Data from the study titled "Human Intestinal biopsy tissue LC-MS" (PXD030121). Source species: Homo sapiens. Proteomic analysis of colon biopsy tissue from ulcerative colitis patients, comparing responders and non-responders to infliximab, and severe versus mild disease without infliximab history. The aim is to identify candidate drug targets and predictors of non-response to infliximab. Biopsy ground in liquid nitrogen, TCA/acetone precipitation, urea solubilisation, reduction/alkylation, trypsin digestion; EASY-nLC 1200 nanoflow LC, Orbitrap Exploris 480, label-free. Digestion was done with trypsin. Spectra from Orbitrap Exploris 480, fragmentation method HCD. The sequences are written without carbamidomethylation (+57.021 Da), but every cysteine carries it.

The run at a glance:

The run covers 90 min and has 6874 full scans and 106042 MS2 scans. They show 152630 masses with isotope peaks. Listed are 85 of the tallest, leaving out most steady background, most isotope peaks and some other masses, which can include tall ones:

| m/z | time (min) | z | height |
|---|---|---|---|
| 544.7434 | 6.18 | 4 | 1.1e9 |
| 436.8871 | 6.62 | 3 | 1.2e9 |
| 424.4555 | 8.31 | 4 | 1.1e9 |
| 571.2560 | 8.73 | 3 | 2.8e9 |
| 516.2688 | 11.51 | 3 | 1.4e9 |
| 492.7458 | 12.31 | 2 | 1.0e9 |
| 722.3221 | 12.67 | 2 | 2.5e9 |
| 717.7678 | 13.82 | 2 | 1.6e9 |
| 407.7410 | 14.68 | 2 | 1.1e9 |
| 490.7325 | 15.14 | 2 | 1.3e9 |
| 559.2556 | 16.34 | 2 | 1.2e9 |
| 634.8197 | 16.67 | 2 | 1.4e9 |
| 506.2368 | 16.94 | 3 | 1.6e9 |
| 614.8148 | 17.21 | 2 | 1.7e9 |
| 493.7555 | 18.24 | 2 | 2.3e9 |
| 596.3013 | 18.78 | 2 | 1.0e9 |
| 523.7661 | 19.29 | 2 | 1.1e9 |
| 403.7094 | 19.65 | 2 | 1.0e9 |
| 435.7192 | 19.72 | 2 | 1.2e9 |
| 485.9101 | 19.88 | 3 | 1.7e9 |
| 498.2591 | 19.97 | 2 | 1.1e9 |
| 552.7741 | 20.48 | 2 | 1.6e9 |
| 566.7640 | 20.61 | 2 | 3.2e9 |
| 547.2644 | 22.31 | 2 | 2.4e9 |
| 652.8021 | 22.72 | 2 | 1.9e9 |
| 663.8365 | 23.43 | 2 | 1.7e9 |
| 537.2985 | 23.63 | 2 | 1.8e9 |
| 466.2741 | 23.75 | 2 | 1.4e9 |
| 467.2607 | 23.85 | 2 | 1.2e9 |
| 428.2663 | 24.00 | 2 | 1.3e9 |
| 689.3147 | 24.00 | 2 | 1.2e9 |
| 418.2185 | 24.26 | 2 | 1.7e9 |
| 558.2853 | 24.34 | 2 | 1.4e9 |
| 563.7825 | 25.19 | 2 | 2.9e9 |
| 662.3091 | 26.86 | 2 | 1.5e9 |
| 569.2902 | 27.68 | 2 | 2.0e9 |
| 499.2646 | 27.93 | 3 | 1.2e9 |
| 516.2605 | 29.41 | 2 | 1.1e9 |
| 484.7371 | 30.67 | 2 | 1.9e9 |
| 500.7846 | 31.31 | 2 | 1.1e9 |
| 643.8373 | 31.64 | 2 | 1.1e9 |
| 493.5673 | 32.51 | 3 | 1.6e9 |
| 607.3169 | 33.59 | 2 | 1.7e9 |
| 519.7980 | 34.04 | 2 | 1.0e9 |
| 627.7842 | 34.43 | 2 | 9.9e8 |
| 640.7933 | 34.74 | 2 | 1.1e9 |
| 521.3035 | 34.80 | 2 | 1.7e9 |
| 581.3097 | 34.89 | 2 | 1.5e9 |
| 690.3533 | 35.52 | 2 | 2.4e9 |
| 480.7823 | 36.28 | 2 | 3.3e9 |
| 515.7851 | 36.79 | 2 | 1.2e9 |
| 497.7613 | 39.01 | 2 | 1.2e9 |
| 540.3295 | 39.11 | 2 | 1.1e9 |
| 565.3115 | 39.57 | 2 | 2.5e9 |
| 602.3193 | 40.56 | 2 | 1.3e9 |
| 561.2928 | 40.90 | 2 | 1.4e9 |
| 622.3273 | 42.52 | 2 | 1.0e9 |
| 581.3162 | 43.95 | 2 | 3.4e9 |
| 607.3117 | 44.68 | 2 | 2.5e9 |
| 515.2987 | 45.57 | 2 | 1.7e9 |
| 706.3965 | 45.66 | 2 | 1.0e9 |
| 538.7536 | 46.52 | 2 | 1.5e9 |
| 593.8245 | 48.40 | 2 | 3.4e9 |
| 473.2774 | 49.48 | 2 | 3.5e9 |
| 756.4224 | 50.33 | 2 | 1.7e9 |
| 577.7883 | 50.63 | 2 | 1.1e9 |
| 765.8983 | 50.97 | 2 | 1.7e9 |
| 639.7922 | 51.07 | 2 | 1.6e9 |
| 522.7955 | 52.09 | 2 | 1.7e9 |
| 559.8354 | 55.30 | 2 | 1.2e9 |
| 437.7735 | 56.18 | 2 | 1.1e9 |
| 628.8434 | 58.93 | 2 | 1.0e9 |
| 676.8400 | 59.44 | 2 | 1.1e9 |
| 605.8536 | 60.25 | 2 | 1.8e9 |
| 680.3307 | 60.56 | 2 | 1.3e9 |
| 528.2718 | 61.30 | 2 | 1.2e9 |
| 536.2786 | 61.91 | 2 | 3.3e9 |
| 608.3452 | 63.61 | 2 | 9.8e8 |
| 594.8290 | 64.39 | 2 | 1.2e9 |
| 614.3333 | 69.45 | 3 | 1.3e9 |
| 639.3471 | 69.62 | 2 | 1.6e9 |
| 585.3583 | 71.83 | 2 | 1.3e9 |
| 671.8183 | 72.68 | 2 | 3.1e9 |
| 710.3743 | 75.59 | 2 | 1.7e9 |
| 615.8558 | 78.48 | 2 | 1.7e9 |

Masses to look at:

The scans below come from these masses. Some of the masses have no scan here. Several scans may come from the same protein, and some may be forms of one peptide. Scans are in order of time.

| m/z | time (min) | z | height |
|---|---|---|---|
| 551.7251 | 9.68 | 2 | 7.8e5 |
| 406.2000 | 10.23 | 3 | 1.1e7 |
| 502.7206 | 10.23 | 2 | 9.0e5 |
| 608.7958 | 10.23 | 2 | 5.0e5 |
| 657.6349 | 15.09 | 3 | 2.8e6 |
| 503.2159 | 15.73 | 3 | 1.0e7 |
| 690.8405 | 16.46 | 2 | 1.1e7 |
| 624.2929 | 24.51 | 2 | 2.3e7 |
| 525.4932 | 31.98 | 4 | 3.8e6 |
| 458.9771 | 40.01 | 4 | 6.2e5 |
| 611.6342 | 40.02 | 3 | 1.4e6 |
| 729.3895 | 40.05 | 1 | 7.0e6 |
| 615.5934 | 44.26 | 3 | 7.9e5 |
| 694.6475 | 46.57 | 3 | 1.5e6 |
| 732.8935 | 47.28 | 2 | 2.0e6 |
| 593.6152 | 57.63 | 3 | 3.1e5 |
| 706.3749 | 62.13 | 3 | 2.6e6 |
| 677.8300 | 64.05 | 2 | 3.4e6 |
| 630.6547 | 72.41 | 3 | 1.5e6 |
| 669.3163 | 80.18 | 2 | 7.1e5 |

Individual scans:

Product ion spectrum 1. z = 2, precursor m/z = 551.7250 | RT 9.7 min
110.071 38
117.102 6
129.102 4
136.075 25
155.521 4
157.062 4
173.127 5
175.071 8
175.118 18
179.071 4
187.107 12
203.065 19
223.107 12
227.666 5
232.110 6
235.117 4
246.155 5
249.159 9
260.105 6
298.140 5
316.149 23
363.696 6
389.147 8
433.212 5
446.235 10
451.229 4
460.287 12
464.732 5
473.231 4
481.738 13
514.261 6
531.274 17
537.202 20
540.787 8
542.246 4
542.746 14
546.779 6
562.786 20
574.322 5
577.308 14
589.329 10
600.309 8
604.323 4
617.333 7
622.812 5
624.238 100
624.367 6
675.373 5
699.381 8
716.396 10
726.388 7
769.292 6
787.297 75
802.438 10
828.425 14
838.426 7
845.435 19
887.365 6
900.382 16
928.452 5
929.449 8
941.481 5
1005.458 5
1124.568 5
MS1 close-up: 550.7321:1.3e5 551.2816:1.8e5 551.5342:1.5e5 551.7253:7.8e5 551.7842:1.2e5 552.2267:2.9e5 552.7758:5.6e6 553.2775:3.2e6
Matched peaks: 175.12: y1 +R; 537.20: y4 +SCD; 624.24: y5 +S; 787.30: y6 +Y; 900.38: y7 +L; 203.07: b2 +SD; 316.15: b3 +L; 769.29: y6-H2O; 298.14: b3-H2O; 175.07: a2; 136.08: immonium Y
Top hit: SDLYSSCDR (prob. 99%)

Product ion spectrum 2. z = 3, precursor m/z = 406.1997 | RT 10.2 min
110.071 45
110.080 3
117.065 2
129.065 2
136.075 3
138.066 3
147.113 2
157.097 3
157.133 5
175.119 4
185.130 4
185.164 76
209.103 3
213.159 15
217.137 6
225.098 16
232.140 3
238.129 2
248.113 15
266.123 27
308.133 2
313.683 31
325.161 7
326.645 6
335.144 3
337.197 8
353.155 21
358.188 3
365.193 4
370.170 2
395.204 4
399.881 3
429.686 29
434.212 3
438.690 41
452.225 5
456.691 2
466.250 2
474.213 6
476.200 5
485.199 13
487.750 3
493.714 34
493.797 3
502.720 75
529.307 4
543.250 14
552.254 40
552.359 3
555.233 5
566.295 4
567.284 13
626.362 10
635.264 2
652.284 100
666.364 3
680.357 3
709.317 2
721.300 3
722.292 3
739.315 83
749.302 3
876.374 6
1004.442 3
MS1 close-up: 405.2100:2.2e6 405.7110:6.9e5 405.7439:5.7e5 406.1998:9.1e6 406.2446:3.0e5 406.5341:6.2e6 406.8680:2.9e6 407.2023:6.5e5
Matched peaks: 175.12: y1 +R; 232.14: y2 +G; 395.20: y3 +Y; 555.23: y4 +C; 652.28: y5 +P; 326.65: y5(2+); 739.32: y6 +S; 876.37: y7 +H; 438.69: y7(2+); 474.21: y8(2+) +A; 1004.44: y9 +G; 502.72: y9(2+); 552.25: y10(2+) +V; 213.16: b2 +LV; 635.26: y5-NH3; 721.30: y6-H2O; 722.29: y6-NH3; 429.69: y7-H2O(2+); 493.71: y9-H2O(2+); 543.25: y10-H2O(2+); 185.16: a2; 129.07: internal GA; 157.10: internal VG; 209.10: internal AH; 225.10: internal HS; 266.12: internal GAH; 353.16: internal GAHS; 365.19: internal VGAH; 110.07: immonium H; 136.08: immonium Y
Top hit: LVGAHSPCYGR (prob. 99%)

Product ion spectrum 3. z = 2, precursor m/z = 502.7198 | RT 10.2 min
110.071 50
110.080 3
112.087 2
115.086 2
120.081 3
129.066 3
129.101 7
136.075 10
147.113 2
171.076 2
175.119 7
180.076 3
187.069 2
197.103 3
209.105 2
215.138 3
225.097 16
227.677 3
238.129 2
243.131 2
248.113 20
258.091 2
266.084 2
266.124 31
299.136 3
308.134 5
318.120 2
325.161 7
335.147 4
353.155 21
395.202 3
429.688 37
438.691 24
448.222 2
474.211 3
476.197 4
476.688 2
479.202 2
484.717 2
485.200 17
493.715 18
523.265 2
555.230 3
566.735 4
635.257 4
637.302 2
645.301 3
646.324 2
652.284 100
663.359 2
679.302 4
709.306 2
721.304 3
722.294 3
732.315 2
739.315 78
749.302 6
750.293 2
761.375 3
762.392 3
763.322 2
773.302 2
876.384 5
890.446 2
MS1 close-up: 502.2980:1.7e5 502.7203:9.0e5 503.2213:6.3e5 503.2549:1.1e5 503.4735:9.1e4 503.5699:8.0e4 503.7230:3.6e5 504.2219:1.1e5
Compared with scan 2, the neutral mass is about 212.15 Da lighter. The two peak together, so the shorter may have broken off the longer in the ion source. Recurring here: that scan's y1, y3, y4, y5, y6, y7, y7(2+) and y8(2+).
Matched peaks: 175.12: y1 +R; 395.20: y3 +YG; 555.23: y4 +C; 652.28: y5 +P; 739.32: y6 +S; 876.38: y7 +H; 438.69: y7(2+); 474.21: y8(2+) +A; 129.07: b2 +GA; 266.12: b3 +H; 353.16: b4 +S; 773.30: b7 +PCY; 635.26: y5-NH3; 721.30: y6-H2O; 722.29: y6-NH3; 429.69: y7-H2O(2+); 248.11: b3-H2O; 335.15: b4-H2O; 238.13: a3; 325.16: a4; 493.72: precursor-H2O(2+); 197.10: internal HS-CO; 209.11: internal AH; 225.10: internal HS; 258.09: internal PC; 110.07: immonium H; 112.09: immonium R-NH3; 136.08: immonium Y
Top hit: GAHSPCYGR (prob. 99%)

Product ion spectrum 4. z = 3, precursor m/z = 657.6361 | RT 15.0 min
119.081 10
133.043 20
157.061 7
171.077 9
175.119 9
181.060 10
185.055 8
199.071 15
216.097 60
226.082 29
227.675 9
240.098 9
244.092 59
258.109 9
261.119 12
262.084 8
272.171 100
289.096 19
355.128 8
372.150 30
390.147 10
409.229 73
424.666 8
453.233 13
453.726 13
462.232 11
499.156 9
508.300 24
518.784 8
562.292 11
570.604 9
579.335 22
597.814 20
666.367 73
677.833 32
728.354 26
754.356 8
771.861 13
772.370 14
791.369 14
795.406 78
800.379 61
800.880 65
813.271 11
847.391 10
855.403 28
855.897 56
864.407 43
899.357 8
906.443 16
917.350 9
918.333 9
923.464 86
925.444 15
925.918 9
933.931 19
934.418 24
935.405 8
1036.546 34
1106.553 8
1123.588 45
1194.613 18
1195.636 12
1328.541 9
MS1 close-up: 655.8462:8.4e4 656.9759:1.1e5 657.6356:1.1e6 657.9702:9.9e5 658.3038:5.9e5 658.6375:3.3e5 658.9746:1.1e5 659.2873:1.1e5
Matched peaks: 175.12: y1 +R; 272.17: y2 +P; 409.23: y3 +H; 508.30: y4 +V; 579.34: y5 +A; 666.37: y6 +S; 795.41: y7 +E; 923.46: y8 +Q; 462.23: y8(2+); 1036.55: y9 +L; 518.78: y9(2+); 1123.59: y10 +S; 562.29: y10(2+); 1194.61: y11 +A; 597.81: y11(2+); 677.83: y12(2+) +C; 728.35: y13(2+) +T; 771.86: y14(2+) +S; 800.38: y15(2+) +G; 864.41: y16(2+) +Q; 244.09: b2 +NE; 372.15: b3 +Q; 906.44: y8-NH3; 453.23: y8-H2O(2+); 453.73: y8-NH3(2+); 1106.55: y10-NH3; 791.37: y15-H2O(2+); 855.40: y16-H2O(2+); 855.90: y16-NH3(2+); 226.08: b2-H2O; 355.13: b3-NH3; 917.35: b9-H2O; 918.33: b9-NH3; 216.10: a2; 240.10: internal EQ-H2O; 258.11: internal EQ; 262.08: internal TC; 133.04: immonium C(cam); 772.37: y14(2+) M+1; 800.88: y15(2+) M+1
Top hit: NEQGSTCASLQESAVHPR (prob. 99%)

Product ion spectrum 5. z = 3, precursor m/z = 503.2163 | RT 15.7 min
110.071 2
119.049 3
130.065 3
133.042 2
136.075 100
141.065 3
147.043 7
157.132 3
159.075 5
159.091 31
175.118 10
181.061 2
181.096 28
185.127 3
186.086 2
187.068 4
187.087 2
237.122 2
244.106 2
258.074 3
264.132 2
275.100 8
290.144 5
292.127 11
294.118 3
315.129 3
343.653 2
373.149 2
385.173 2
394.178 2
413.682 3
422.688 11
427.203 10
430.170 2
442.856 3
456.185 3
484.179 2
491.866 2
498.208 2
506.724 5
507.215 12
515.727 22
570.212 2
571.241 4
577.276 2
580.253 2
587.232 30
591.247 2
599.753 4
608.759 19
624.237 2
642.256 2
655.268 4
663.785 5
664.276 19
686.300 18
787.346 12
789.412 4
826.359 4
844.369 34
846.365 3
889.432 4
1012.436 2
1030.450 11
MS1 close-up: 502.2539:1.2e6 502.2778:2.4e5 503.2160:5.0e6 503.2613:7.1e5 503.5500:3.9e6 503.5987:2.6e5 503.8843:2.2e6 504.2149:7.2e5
Matched peaks: 175.12: y1 +R; 290.14: y2 +D; 427.20: y3 +H; 587.23: y4 +C; 294.12: y4(2+); 686.30: y5 +V; 343.65: y5(2+); 787.35: y6 +T; 394.18: y6(2+); 844.37: y7 +G; 422.69: y7(2+); 1030.45: y8 +W; 515.73: y8(2+); 580.25: y9(2+) +E; 608.76: y10(2+) +G; 292.13: b2 +YQ; 664.28: b5 +GEW; 385.17: y6-H2O(2+); 826.36: y7-H2O; 413.68: y7-H2O(2+); 1012.44: y8-H2O; 506.72: y8-H2O(2+); 507.22: y8-NH3(2+); 571.24: y9-H2O(2+); 599.75: y10-H2O(2+); 663.79: y11-H2O(2+); 275.10: b2-NH3; 264.13: a2; 141.07: internal GT-H2O; 159.08: internal GT; 186.09: internal QG; 244.11: internal WG; 315.13: internal QGE; 373.15: internal GEW; 430.17: internal GEWG; 498.21: internal TVCH; 110.07: immonium H; 133.04: immonium C(cam); 136.08: immonium Y; 159.09: immonium W
Top hit: YQGEWGTVCHDR (prob. 99%)

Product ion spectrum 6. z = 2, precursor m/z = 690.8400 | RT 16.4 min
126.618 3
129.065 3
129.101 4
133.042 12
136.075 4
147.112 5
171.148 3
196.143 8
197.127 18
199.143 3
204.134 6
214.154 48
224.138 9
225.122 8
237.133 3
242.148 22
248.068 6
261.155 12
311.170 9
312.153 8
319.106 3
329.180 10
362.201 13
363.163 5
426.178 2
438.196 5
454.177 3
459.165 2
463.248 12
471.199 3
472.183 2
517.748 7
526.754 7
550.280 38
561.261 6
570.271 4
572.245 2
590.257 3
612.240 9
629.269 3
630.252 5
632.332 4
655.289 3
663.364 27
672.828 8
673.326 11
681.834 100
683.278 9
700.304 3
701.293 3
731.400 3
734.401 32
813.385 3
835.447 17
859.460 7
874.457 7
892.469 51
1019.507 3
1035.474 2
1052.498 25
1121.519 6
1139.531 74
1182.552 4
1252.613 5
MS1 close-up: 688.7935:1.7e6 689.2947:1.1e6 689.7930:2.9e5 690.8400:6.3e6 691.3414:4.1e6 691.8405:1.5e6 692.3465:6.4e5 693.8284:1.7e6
Matched peaks: 147.11: y1 +K; 204.13: y2 +G; 261.16: y3 +G; 362.20: y4 +T; 463.25: y5 +T; 550.28: y6 +S; 663.36: y7 +L; 734.40: y8 +A; 835.45: y9 +T; 892.47: y10 +G; 1052.50: y11 +C; 526.75: y11(2+); 1139.53: y12 +S; 570.27: y12(2+); 1252.61: y13 +L; 242.15: b2 +QL; 329.18: b3 +S; 129.10: y1-H2O; 874.46: y10-H2O; 1035.47: y11-NH3; 517.75: y11-H2O(2+); 1121.52: y12-H2O; 561.26: y12-H2O(2+); 224.14: b2-H2O; 225.12: b2-NH3; 311.17: b3-H2O; 312.15: b3-NH3; 471.20: b4-H2O; 472.18: b4-NH3; 629.27: b6-H2O; 630.25: b6-NH3; 700.30: b7-H2O; 701.29: b7-NH3; 813.39: b8-H2O; 214.15: a2; 681.83: precursor-H2O(2+); 248.07: internal SC; 319.11: internal CGT; 133.04: immonium C(cam)
Top hit: QLSCGTALSTTGGK (prob. 99%)

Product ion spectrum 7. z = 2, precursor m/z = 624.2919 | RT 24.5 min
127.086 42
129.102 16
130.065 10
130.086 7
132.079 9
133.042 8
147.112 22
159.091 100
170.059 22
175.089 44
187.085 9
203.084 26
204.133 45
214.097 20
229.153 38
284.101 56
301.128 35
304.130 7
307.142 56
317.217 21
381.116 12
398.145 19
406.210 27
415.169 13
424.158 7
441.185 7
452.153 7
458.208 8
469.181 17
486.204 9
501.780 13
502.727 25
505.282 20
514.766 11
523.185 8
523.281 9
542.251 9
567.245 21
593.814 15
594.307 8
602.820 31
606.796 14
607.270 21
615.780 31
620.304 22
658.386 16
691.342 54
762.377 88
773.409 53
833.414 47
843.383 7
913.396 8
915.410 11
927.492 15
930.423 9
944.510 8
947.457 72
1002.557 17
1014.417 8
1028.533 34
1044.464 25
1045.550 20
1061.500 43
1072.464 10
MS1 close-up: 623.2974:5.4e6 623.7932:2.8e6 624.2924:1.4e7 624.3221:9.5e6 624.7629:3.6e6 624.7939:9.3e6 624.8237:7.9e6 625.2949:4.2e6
Matched peaks: 147.11: y1 +K; 307.14: y2 +C; 406.21: y3 +V; 505.28: y4 +V; 620.30: y5 +D; 691.34: y6 +A; 762.38: y7 +A; 833.41: y8 +A; 947.46: y9 +N; 1061.50: y10 +N; 301.13: b2 +WN; 415.17: b3 +N; 486.20: b4 +A; 129.10: y1-H2O; 130.09: y1-NH3; 930.42: y9-NH3; 1044.46: y10-NH3; 284.10: b2-NH3; 398.15: b3-NH3; 469.18: b4-NH3; 615.78: precursor-NH3(2+); 133.04: immonium C(cam); 159.09: immonium W
Top hit: WNNAAADVVCK (prob. 99%)

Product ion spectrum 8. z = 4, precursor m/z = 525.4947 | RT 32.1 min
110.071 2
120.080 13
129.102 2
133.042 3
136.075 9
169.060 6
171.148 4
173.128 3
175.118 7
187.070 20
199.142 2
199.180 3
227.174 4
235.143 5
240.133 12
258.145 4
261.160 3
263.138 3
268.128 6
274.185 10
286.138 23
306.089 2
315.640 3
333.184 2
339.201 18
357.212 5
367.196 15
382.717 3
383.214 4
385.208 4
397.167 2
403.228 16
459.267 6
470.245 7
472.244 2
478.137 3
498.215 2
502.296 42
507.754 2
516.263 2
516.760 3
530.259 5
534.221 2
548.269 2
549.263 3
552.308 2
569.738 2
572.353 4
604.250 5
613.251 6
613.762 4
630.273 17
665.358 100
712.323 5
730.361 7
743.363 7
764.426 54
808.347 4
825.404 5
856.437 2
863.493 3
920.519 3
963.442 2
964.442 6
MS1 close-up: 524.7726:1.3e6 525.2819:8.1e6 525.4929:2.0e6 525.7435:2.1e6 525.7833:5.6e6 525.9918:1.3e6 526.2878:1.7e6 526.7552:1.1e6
Matched peaks: 175.12: y1 +R; 383.21: y3 +AH; 470.25: y4 +S; 630.27: y5 +C; 315.64: y5(2+); 743.36: y6 +I; 856.44: y7 +L; 472.24: y8(2+) +S; 507.75: y9(2+) +A; 613.25: y5-NH3; 808.35: b7-NH3; 534.22: b9-H2O(2+); 569.74: b10-H2O(2+); 110.07: immonium H; 133.04: immonium C(cam)
Top hit: QTACHLNMEASLICSAHR (prob. 90%)
Another precursor seems to contribute: EGVVYVEVR (2+, m/z 525.28): 187.07: b2; 274.19: y2; 286.14: b3; 385.21: b4; 403.23: y3; 502.30: y4; 548.27: b5; 665.36: y5; 764.43: y6; 863.49: y7; 920.52: y8

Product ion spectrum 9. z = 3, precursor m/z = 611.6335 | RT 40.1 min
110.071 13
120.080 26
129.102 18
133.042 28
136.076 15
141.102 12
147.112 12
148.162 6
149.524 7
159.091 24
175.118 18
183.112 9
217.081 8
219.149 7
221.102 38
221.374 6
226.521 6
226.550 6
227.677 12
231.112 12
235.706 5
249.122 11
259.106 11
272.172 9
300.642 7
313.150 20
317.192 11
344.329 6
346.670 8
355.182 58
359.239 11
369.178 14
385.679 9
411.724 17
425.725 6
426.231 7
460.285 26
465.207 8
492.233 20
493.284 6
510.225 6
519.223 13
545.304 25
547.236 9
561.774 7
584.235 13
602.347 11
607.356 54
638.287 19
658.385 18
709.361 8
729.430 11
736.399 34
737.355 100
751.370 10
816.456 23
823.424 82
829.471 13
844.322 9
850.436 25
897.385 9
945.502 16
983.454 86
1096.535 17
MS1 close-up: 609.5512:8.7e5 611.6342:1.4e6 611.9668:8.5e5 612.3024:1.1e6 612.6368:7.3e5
Matched peaks: 175.12: y1 +R; 359.24: y3 +AL; 460.29: y4 +T; 607.36: y5 +F; 736.40: y6 +E; 823.42: y7 +S; 983.45: y8 +C; 492.23: y8(2+); 1096.54: y9 +I; 510.23: b4; 638.29: b6 +AG; 737.36: b7 +V; 369.18: b7(2+); 850.44: b8 +I; 425.73: b8(2+); 709.36: a7; 217.08: internal SE; 231.11: internal FT-H2O; 249.12: internal FT; 110.07: immonium H; 120.08: immonium F; 133.04: immonium C(cam)
Top hit: HKEDAGVICSEFTALR (prob. 99%)

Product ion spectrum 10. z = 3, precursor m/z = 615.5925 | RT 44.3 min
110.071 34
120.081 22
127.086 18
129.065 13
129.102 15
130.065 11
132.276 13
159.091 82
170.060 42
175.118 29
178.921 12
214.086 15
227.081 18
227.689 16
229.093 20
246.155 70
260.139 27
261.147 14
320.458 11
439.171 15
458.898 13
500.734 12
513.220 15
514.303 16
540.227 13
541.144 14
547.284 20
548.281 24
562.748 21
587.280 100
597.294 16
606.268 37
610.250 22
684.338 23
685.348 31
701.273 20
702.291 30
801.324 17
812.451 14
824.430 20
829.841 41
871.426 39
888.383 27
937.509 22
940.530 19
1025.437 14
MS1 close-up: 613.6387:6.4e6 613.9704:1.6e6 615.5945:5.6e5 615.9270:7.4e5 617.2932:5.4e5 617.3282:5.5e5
Matched peaks: 175.12: y1 +R; 246.16: y2 +A; 587.28: y5 +PED; 702.29: y6 +D; 888.38: y7 +W; 1025.44: y8 +H; 513.22: y8(2+); 701.27: y11(2+) +CDT; 801.32: y13(2+) +SL; 829.84: y14(2+) +G; 439.17: internal HWD; 110.07: immonium H; 159.09: immonium W
Top hit: WGSLCDTHWDPEDAR (prob. 99%)

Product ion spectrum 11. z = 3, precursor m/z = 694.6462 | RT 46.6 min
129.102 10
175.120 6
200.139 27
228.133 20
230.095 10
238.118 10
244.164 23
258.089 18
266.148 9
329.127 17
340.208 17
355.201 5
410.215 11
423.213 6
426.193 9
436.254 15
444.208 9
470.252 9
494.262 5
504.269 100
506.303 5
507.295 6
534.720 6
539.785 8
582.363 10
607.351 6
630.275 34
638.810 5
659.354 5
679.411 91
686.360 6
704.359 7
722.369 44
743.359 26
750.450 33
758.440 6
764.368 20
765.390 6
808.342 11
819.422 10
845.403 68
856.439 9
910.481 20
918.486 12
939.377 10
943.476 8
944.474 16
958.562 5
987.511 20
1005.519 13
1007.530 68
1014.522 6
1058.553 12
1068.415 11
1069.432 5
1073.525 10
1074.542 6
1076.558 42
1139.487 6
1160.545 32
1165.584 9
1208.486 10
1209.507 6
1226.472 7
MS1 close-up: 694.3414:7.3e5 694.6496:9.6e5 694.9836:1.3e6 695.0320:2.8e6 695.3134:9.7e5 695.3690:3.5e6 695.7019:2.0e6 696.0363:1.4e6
Against scan 8, this peptide measures about 17.03 Da lighter. Recurring here: scan 8's y1, y4, y5, y6 and y7.
Matched peaks: 175.12: y1 +R; 470.25: y4 +SAH; 630.28: y5 +C; 743.36: y6 +I; 856.44: y7 +L; 943.48: y8 +S; 1014.52: y9 +A; 808.34: b7; 939.38: b8 +M; 1068.42: b9 +E; 534.72: b9(2+); 1226.47: b11 +AS; 1208.49: b11-H2O
Top hit: [Gln->pyro-Glu]-QTACHLNMEASLICSAHR (prob. 90%)
Another precursor seems to contribute: KTYITDPVSAPCAPPLQPK (3+, m/z 695.04): 244.16: y2; 582.36: y5; 679.41: y6; 722.37: b6; 750.45: y7; 819.42: b7; 910.48: y8; 918.49: b8; 1005.52: b9; 1007.53: y9; 1076.56: b10

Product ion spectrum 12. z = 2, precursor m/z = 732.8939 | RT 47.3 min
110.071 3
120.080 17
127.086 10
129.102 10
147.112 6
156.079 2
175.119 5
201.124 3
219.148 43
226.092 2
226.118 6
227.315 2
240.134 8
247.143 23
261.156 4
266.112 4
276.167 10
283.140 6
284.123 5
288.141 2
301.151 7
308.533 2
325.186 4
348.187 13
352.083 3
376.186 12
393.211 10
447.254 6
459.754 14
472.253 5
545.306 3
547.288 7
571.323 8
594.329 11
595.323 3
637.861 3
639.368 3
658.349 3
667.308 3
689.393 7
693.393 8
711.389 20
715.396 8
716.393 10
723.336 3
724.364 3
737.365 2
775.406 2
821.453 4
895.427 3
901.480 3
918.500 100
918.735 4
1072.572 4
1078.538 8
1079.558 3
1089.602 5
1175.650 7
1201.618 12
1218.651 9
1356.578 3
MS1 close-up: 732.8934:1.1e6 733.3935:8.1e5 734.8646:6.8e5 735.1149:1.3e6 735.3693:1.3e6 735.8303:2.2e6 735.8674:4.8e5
Matched peaks: 147.11: y1 +K; 261.16: y2 +N; 348.19: y3 +S; 447.25: y4 +V; 594.33: y5 +F; 693.39: y6 +V; 821.45: y7 +Q; 918.50: y8 +P; 459.75: y8(2+); 1089.60: y9 +K[Carbamyl]; 545.31: y9(2+); 1218.65: y10 +E; 247.14: b2 +FV; 376.19: b3 +E; 547.29: b4 +K[Carbamyl]; 129.10: y1-H2O; 901.48: y8-NH3; 1072.57: y9-NH3; 1201.62: y10-NH3; 219.15: a2; 226.12: internal PQ; 283.14: internal EK[Carbamyl]-H2O; 301.15: internal EK[Carbamyl]; 325.19: internal PQV; 472.25: internal PQVF; 571.32: internal PQVFV; 120.08: immonium F
Top hit: FVEK[Carbamyl]PQVFVSNK (prob. 90%)

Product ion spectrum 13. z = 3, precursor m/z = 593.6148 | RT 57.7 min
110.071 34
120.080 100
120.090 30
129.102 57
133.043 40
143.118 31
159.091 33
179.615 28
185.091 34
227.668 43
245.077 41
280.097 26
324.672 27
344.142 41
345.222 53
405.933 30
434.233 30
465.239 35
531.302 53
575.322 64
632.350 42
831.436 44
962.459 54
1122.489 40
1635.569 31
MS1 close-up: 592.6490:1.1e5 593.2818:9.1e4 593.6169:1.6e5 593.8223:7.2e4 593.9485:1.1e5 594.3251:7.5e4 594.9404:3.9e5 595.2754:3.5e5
Matched peaks: 345.22: y3 +GLR; 531.30: y4 +W; 632.35: y5 +T; 962.46: y9; 1122.49: y10 +C; 245.08: b2 +ED; 344.14: b3 +V; 133.04: immonium C(cam); 159.09: immonium W
Top hit: EDVIVTCSGDATWGLR (prob. 90%)

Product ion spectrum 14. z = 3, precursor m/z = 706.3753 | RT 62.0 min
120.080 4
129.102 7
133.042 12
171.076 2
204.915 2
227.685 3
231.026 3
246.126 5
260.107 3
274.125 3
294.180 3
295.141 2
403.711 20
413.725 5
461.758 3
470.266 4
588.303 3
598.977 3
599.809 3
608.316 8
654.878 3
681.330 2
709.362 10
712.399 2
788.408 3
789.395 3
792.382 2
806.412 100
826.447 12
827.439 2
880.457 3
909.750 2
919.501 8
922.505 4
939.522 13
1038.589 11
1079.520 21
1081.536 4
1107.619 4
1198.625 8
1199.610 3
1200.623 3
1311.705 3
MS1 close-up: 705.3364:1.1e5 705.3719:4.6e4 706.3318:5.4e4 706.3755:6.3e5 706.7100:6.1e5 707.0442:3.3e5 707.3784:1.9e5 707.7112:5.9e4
Matched peaks: 608.32: y5; 709.36: y6 +T; 806.41: y7 +P; 403.71: y7(2+); 919.50: y8 +I; 1079.52: y9 +C; 712.40: b6; 826.45: b7 +N; 413.73: b7(2+); 939.52: b8 +L; 470.27: b8(2+); 1038.59: b9 +V; 1198.63: b10 +C; 599.81: b10(2+); 1311.71: b11 +I; 788.41: y7-H2O; 789.40: y7-NH3; 922.51: b8-NH3; 461.76: b8-NH3(2+); 260.11: internal VC; 120.08: immonium F; 133.04: immonium C(cam)
Top hit: VKQENLNLVCIPTSFQAR (prob. 90%)

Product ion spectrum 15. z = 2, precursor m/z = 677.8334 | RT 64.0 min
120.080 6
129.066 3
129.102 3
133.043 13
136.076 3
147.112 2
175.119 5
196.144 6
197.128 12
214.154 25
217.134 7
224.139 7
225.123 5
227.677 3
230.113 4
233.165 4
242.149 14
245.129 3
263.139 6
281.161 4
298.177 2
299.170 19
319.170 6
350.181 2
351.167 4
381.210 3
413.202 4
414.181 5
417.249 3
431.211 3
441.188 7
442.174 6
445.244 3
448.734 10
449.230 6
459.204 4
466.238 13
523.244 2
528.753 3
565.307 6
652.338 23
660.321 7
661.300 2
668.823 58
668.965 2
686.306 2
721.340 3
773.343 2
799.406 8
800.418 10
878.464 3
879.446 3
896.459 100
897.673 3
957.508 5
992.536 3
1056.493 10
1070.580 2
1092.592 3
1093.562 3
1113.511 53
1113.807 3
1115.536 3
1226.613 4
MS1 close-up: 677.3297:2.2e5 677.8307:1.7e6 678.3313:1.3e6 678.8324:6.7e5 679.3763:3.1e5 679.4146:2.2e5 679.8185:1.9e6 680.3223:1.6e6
Matched peaks: 175.12: y1 +R; 319.17: y3 +GS; 466.24: y4 +F; 565.31: y5 +V; 652.34: y6 +S; 799.41: y7 +F; 896.46: y8 +P; 448.73: y8(2+); 1056.49: y9 +C; 528.75: y9(2+); 1113.51: y10 +G; 242.15: b2 +QL; 299.17: b3 +G; 459.20: b4 +C; 224.14: b2-H2O; 225.12: b2-NH3; 281.16: b3-H2O; 441.19: b4-H2O; 442.17: b4-NH3; 214.15: a2; 668.82: precursor-H2O(2+); 217.13: internal PF-CO; 245.13: internal PF; 120.08: immonium F; 133.04: immonium C(cam)
Top hit: QLGCPFSVFGSR (prob. 90%)

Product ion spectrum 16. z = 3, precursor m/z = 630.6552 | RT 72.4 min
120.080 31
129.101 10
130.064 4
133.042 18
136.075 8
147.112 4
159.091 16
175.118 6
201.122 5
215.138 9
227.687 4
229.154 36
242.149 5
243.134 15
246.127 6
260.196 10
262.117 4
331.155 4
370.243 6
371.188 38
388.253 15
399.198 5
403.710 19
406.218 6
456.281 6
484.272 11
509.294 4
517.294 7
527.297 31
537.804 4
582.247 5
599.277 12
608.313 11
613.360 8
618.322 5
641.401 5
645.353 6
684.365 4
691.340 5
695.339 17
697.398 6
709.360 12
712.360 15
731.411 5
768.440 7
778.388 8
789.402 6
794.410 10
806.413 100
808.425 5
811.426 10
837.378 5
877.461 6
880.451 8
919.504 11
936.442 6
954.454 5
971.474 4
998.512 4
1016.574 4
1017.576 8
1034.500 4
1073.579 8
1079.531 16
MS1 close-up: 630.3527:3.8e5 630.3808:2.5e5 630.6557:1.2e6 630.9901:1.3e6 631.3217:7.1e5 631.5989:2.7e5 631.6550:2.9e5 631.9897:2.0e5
Against scan 14, the neutral mass is about 227.16 Da lighter. Recurring here: that scan's y5, y6, y7, y7(2+), y8 and y9. Shifted by that mass: that scan's b7 to 599.28 (b5 here), b8 to 712.36 (b6 here), b9 to 811.43 (b7 here).
Matched peaks: 175.12: y1 +R; 608.31: y5; 709.36: y6 +T; 806.41: y7 +P; 403.71: y7(2+); 919.50: y8 +I; 1079.53: y9 +C; 599.28: b5; 712.36: b6 +L; 811.43: b7 +V; 582.25: b5-NH3; 695.34: b6-NH3; 794.41: b7-NH3; 684.37: a6; 120.08: immonium F; 133.04: immonium C(cam)
Top hit: QENLNLVCIPTSFQAR (prob. 99%)

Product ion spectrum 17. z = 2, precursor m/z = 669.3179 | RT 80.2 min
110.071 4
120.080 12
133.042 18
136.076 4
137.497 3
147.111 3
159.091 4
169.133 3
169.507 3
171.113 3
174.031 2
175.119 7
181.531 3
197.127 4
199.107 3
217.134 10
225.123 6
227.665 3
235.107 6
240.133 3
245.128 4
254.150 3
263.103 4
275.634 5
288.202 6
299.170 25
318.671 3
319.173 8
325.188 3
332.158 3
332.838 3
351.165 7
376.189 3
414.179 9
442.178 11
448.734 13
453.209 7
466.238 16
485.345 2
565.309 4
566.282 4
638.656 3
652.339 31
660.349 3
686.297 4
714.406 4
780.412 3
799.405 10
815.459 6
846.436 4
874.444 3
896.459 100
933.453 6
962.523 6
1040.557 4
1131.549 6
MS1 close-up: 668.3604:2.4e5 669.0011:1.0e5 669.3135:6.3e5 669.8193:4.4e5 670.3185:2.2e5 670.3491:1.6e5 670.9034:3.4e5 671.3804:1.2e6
Compared with scan 15, the neutral mass is about 17.03 Da lighter. Recurring here: that scan's y1, y3, y4, y5, y6, y7, y8 and y8(2+). Moved by the same mass: that scan's b2 to 225.12, b4 to 442.18.
Matched peaks: 175.12: y1 +R; 319.17: y3 +GS; 466.24: y4 +F; 565.31: y5 +V; 652.34: y6 +S; 799.41: y7 +F; 896.46: y8 +P; 448.73: y8(2+); 225.12: b2 +[Gln->pyro-Glu]-QL; 442.18: b4 +GC; 686.30: b6 +PF; 245.13: y2-NH3; 197.13: a2; 254.15: a3; 414.18: a4; 171.11: internal LG; 235.11: internal FS; 332.16: internal PFS; 120.08: immonium F; 133.04: immonium C(cam)
Top hit: [Gln->pyro-Glu]-QLGCPFSVFGSR (prob. 99%)

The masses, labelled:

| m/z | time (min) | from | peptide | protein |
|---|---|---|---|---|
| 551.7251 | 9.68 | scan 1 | SDLYSSCDR | RBMXL1 |
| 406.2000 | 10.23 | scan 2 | LVGAHSPCYGR | CD163L1 |
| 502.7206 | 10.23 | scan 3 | GAHSPCYGR | CD163L1 |
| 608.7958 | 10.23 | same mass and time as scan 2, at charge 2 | LVGAHSPCYGR | CD163L1 |
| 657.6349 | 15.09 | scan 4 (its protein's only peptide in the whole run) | NEQGSTCASLQESAVHPR | DBNL (rests on one peptide) |
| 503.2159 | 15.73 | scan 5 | YQGEWGTVCHDR | CD163L1 |
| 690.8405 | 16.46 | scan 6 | QLSCGTALSTTGGK | CD163L1 |
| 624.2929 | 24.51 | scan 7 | WNNAAADVVCK | CD163L1 |
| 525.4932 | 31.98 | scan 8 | QTACHLNMEASLICSAHR | CD163L1 |
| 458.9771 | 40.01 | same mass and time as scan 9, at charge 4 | HKEDAGVICSEFTALR | CD163L1 |
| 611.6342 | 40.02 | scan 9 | HKEDAGVICSEFTALR | CD163L1 |
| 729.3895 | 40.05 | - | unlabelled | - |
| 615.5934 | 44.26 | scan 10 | WGSLCDTHWDPEDAR | CD163L1 |
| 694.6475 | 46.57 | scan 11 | [Gln->pyro-Glu]-QTACHLNMEASLICSAHR | CD163L1 |
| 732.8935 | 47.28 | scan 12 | FVEK[Carbamyl]PQVFVSNK | GMPPB |
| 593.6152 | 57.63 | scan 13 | EDVIVTCSGDATWGLR | CD163L1 |
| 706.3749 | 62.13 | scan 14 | VKQENLNLVCIPTSFQAR | RPIA |
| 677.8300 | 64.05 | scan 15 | QLGCPFSVFGSR | CD163L1 |
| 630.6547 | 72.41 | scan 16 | QENLNLVCIPTSFQAR | RPIA |
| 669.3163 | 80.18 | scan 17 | [Gln->pyro-Glu]-QLGCPFSVFGSR | CD163L1 |

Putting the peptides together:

- Scans 2, 3, 5, 6, 7, 8, 9, 10, 11, 13, 15 and 17: 10 peptides of Scavenger receptor cysteine-rich type 1 protein M160 (CD163L1, Q9NR16). These scans cover residues 291-301, 409-420, 478-488, 493-504, 569-584, 776-793, 921-935, 940-953 and 1127-1142 of its 1453 residues.
- Scans 14 and 16: 2 peptides of Ribose-5-phosphate isomerase (RPIA, P49247). These scans cover residues 119-136 of its 311 residues.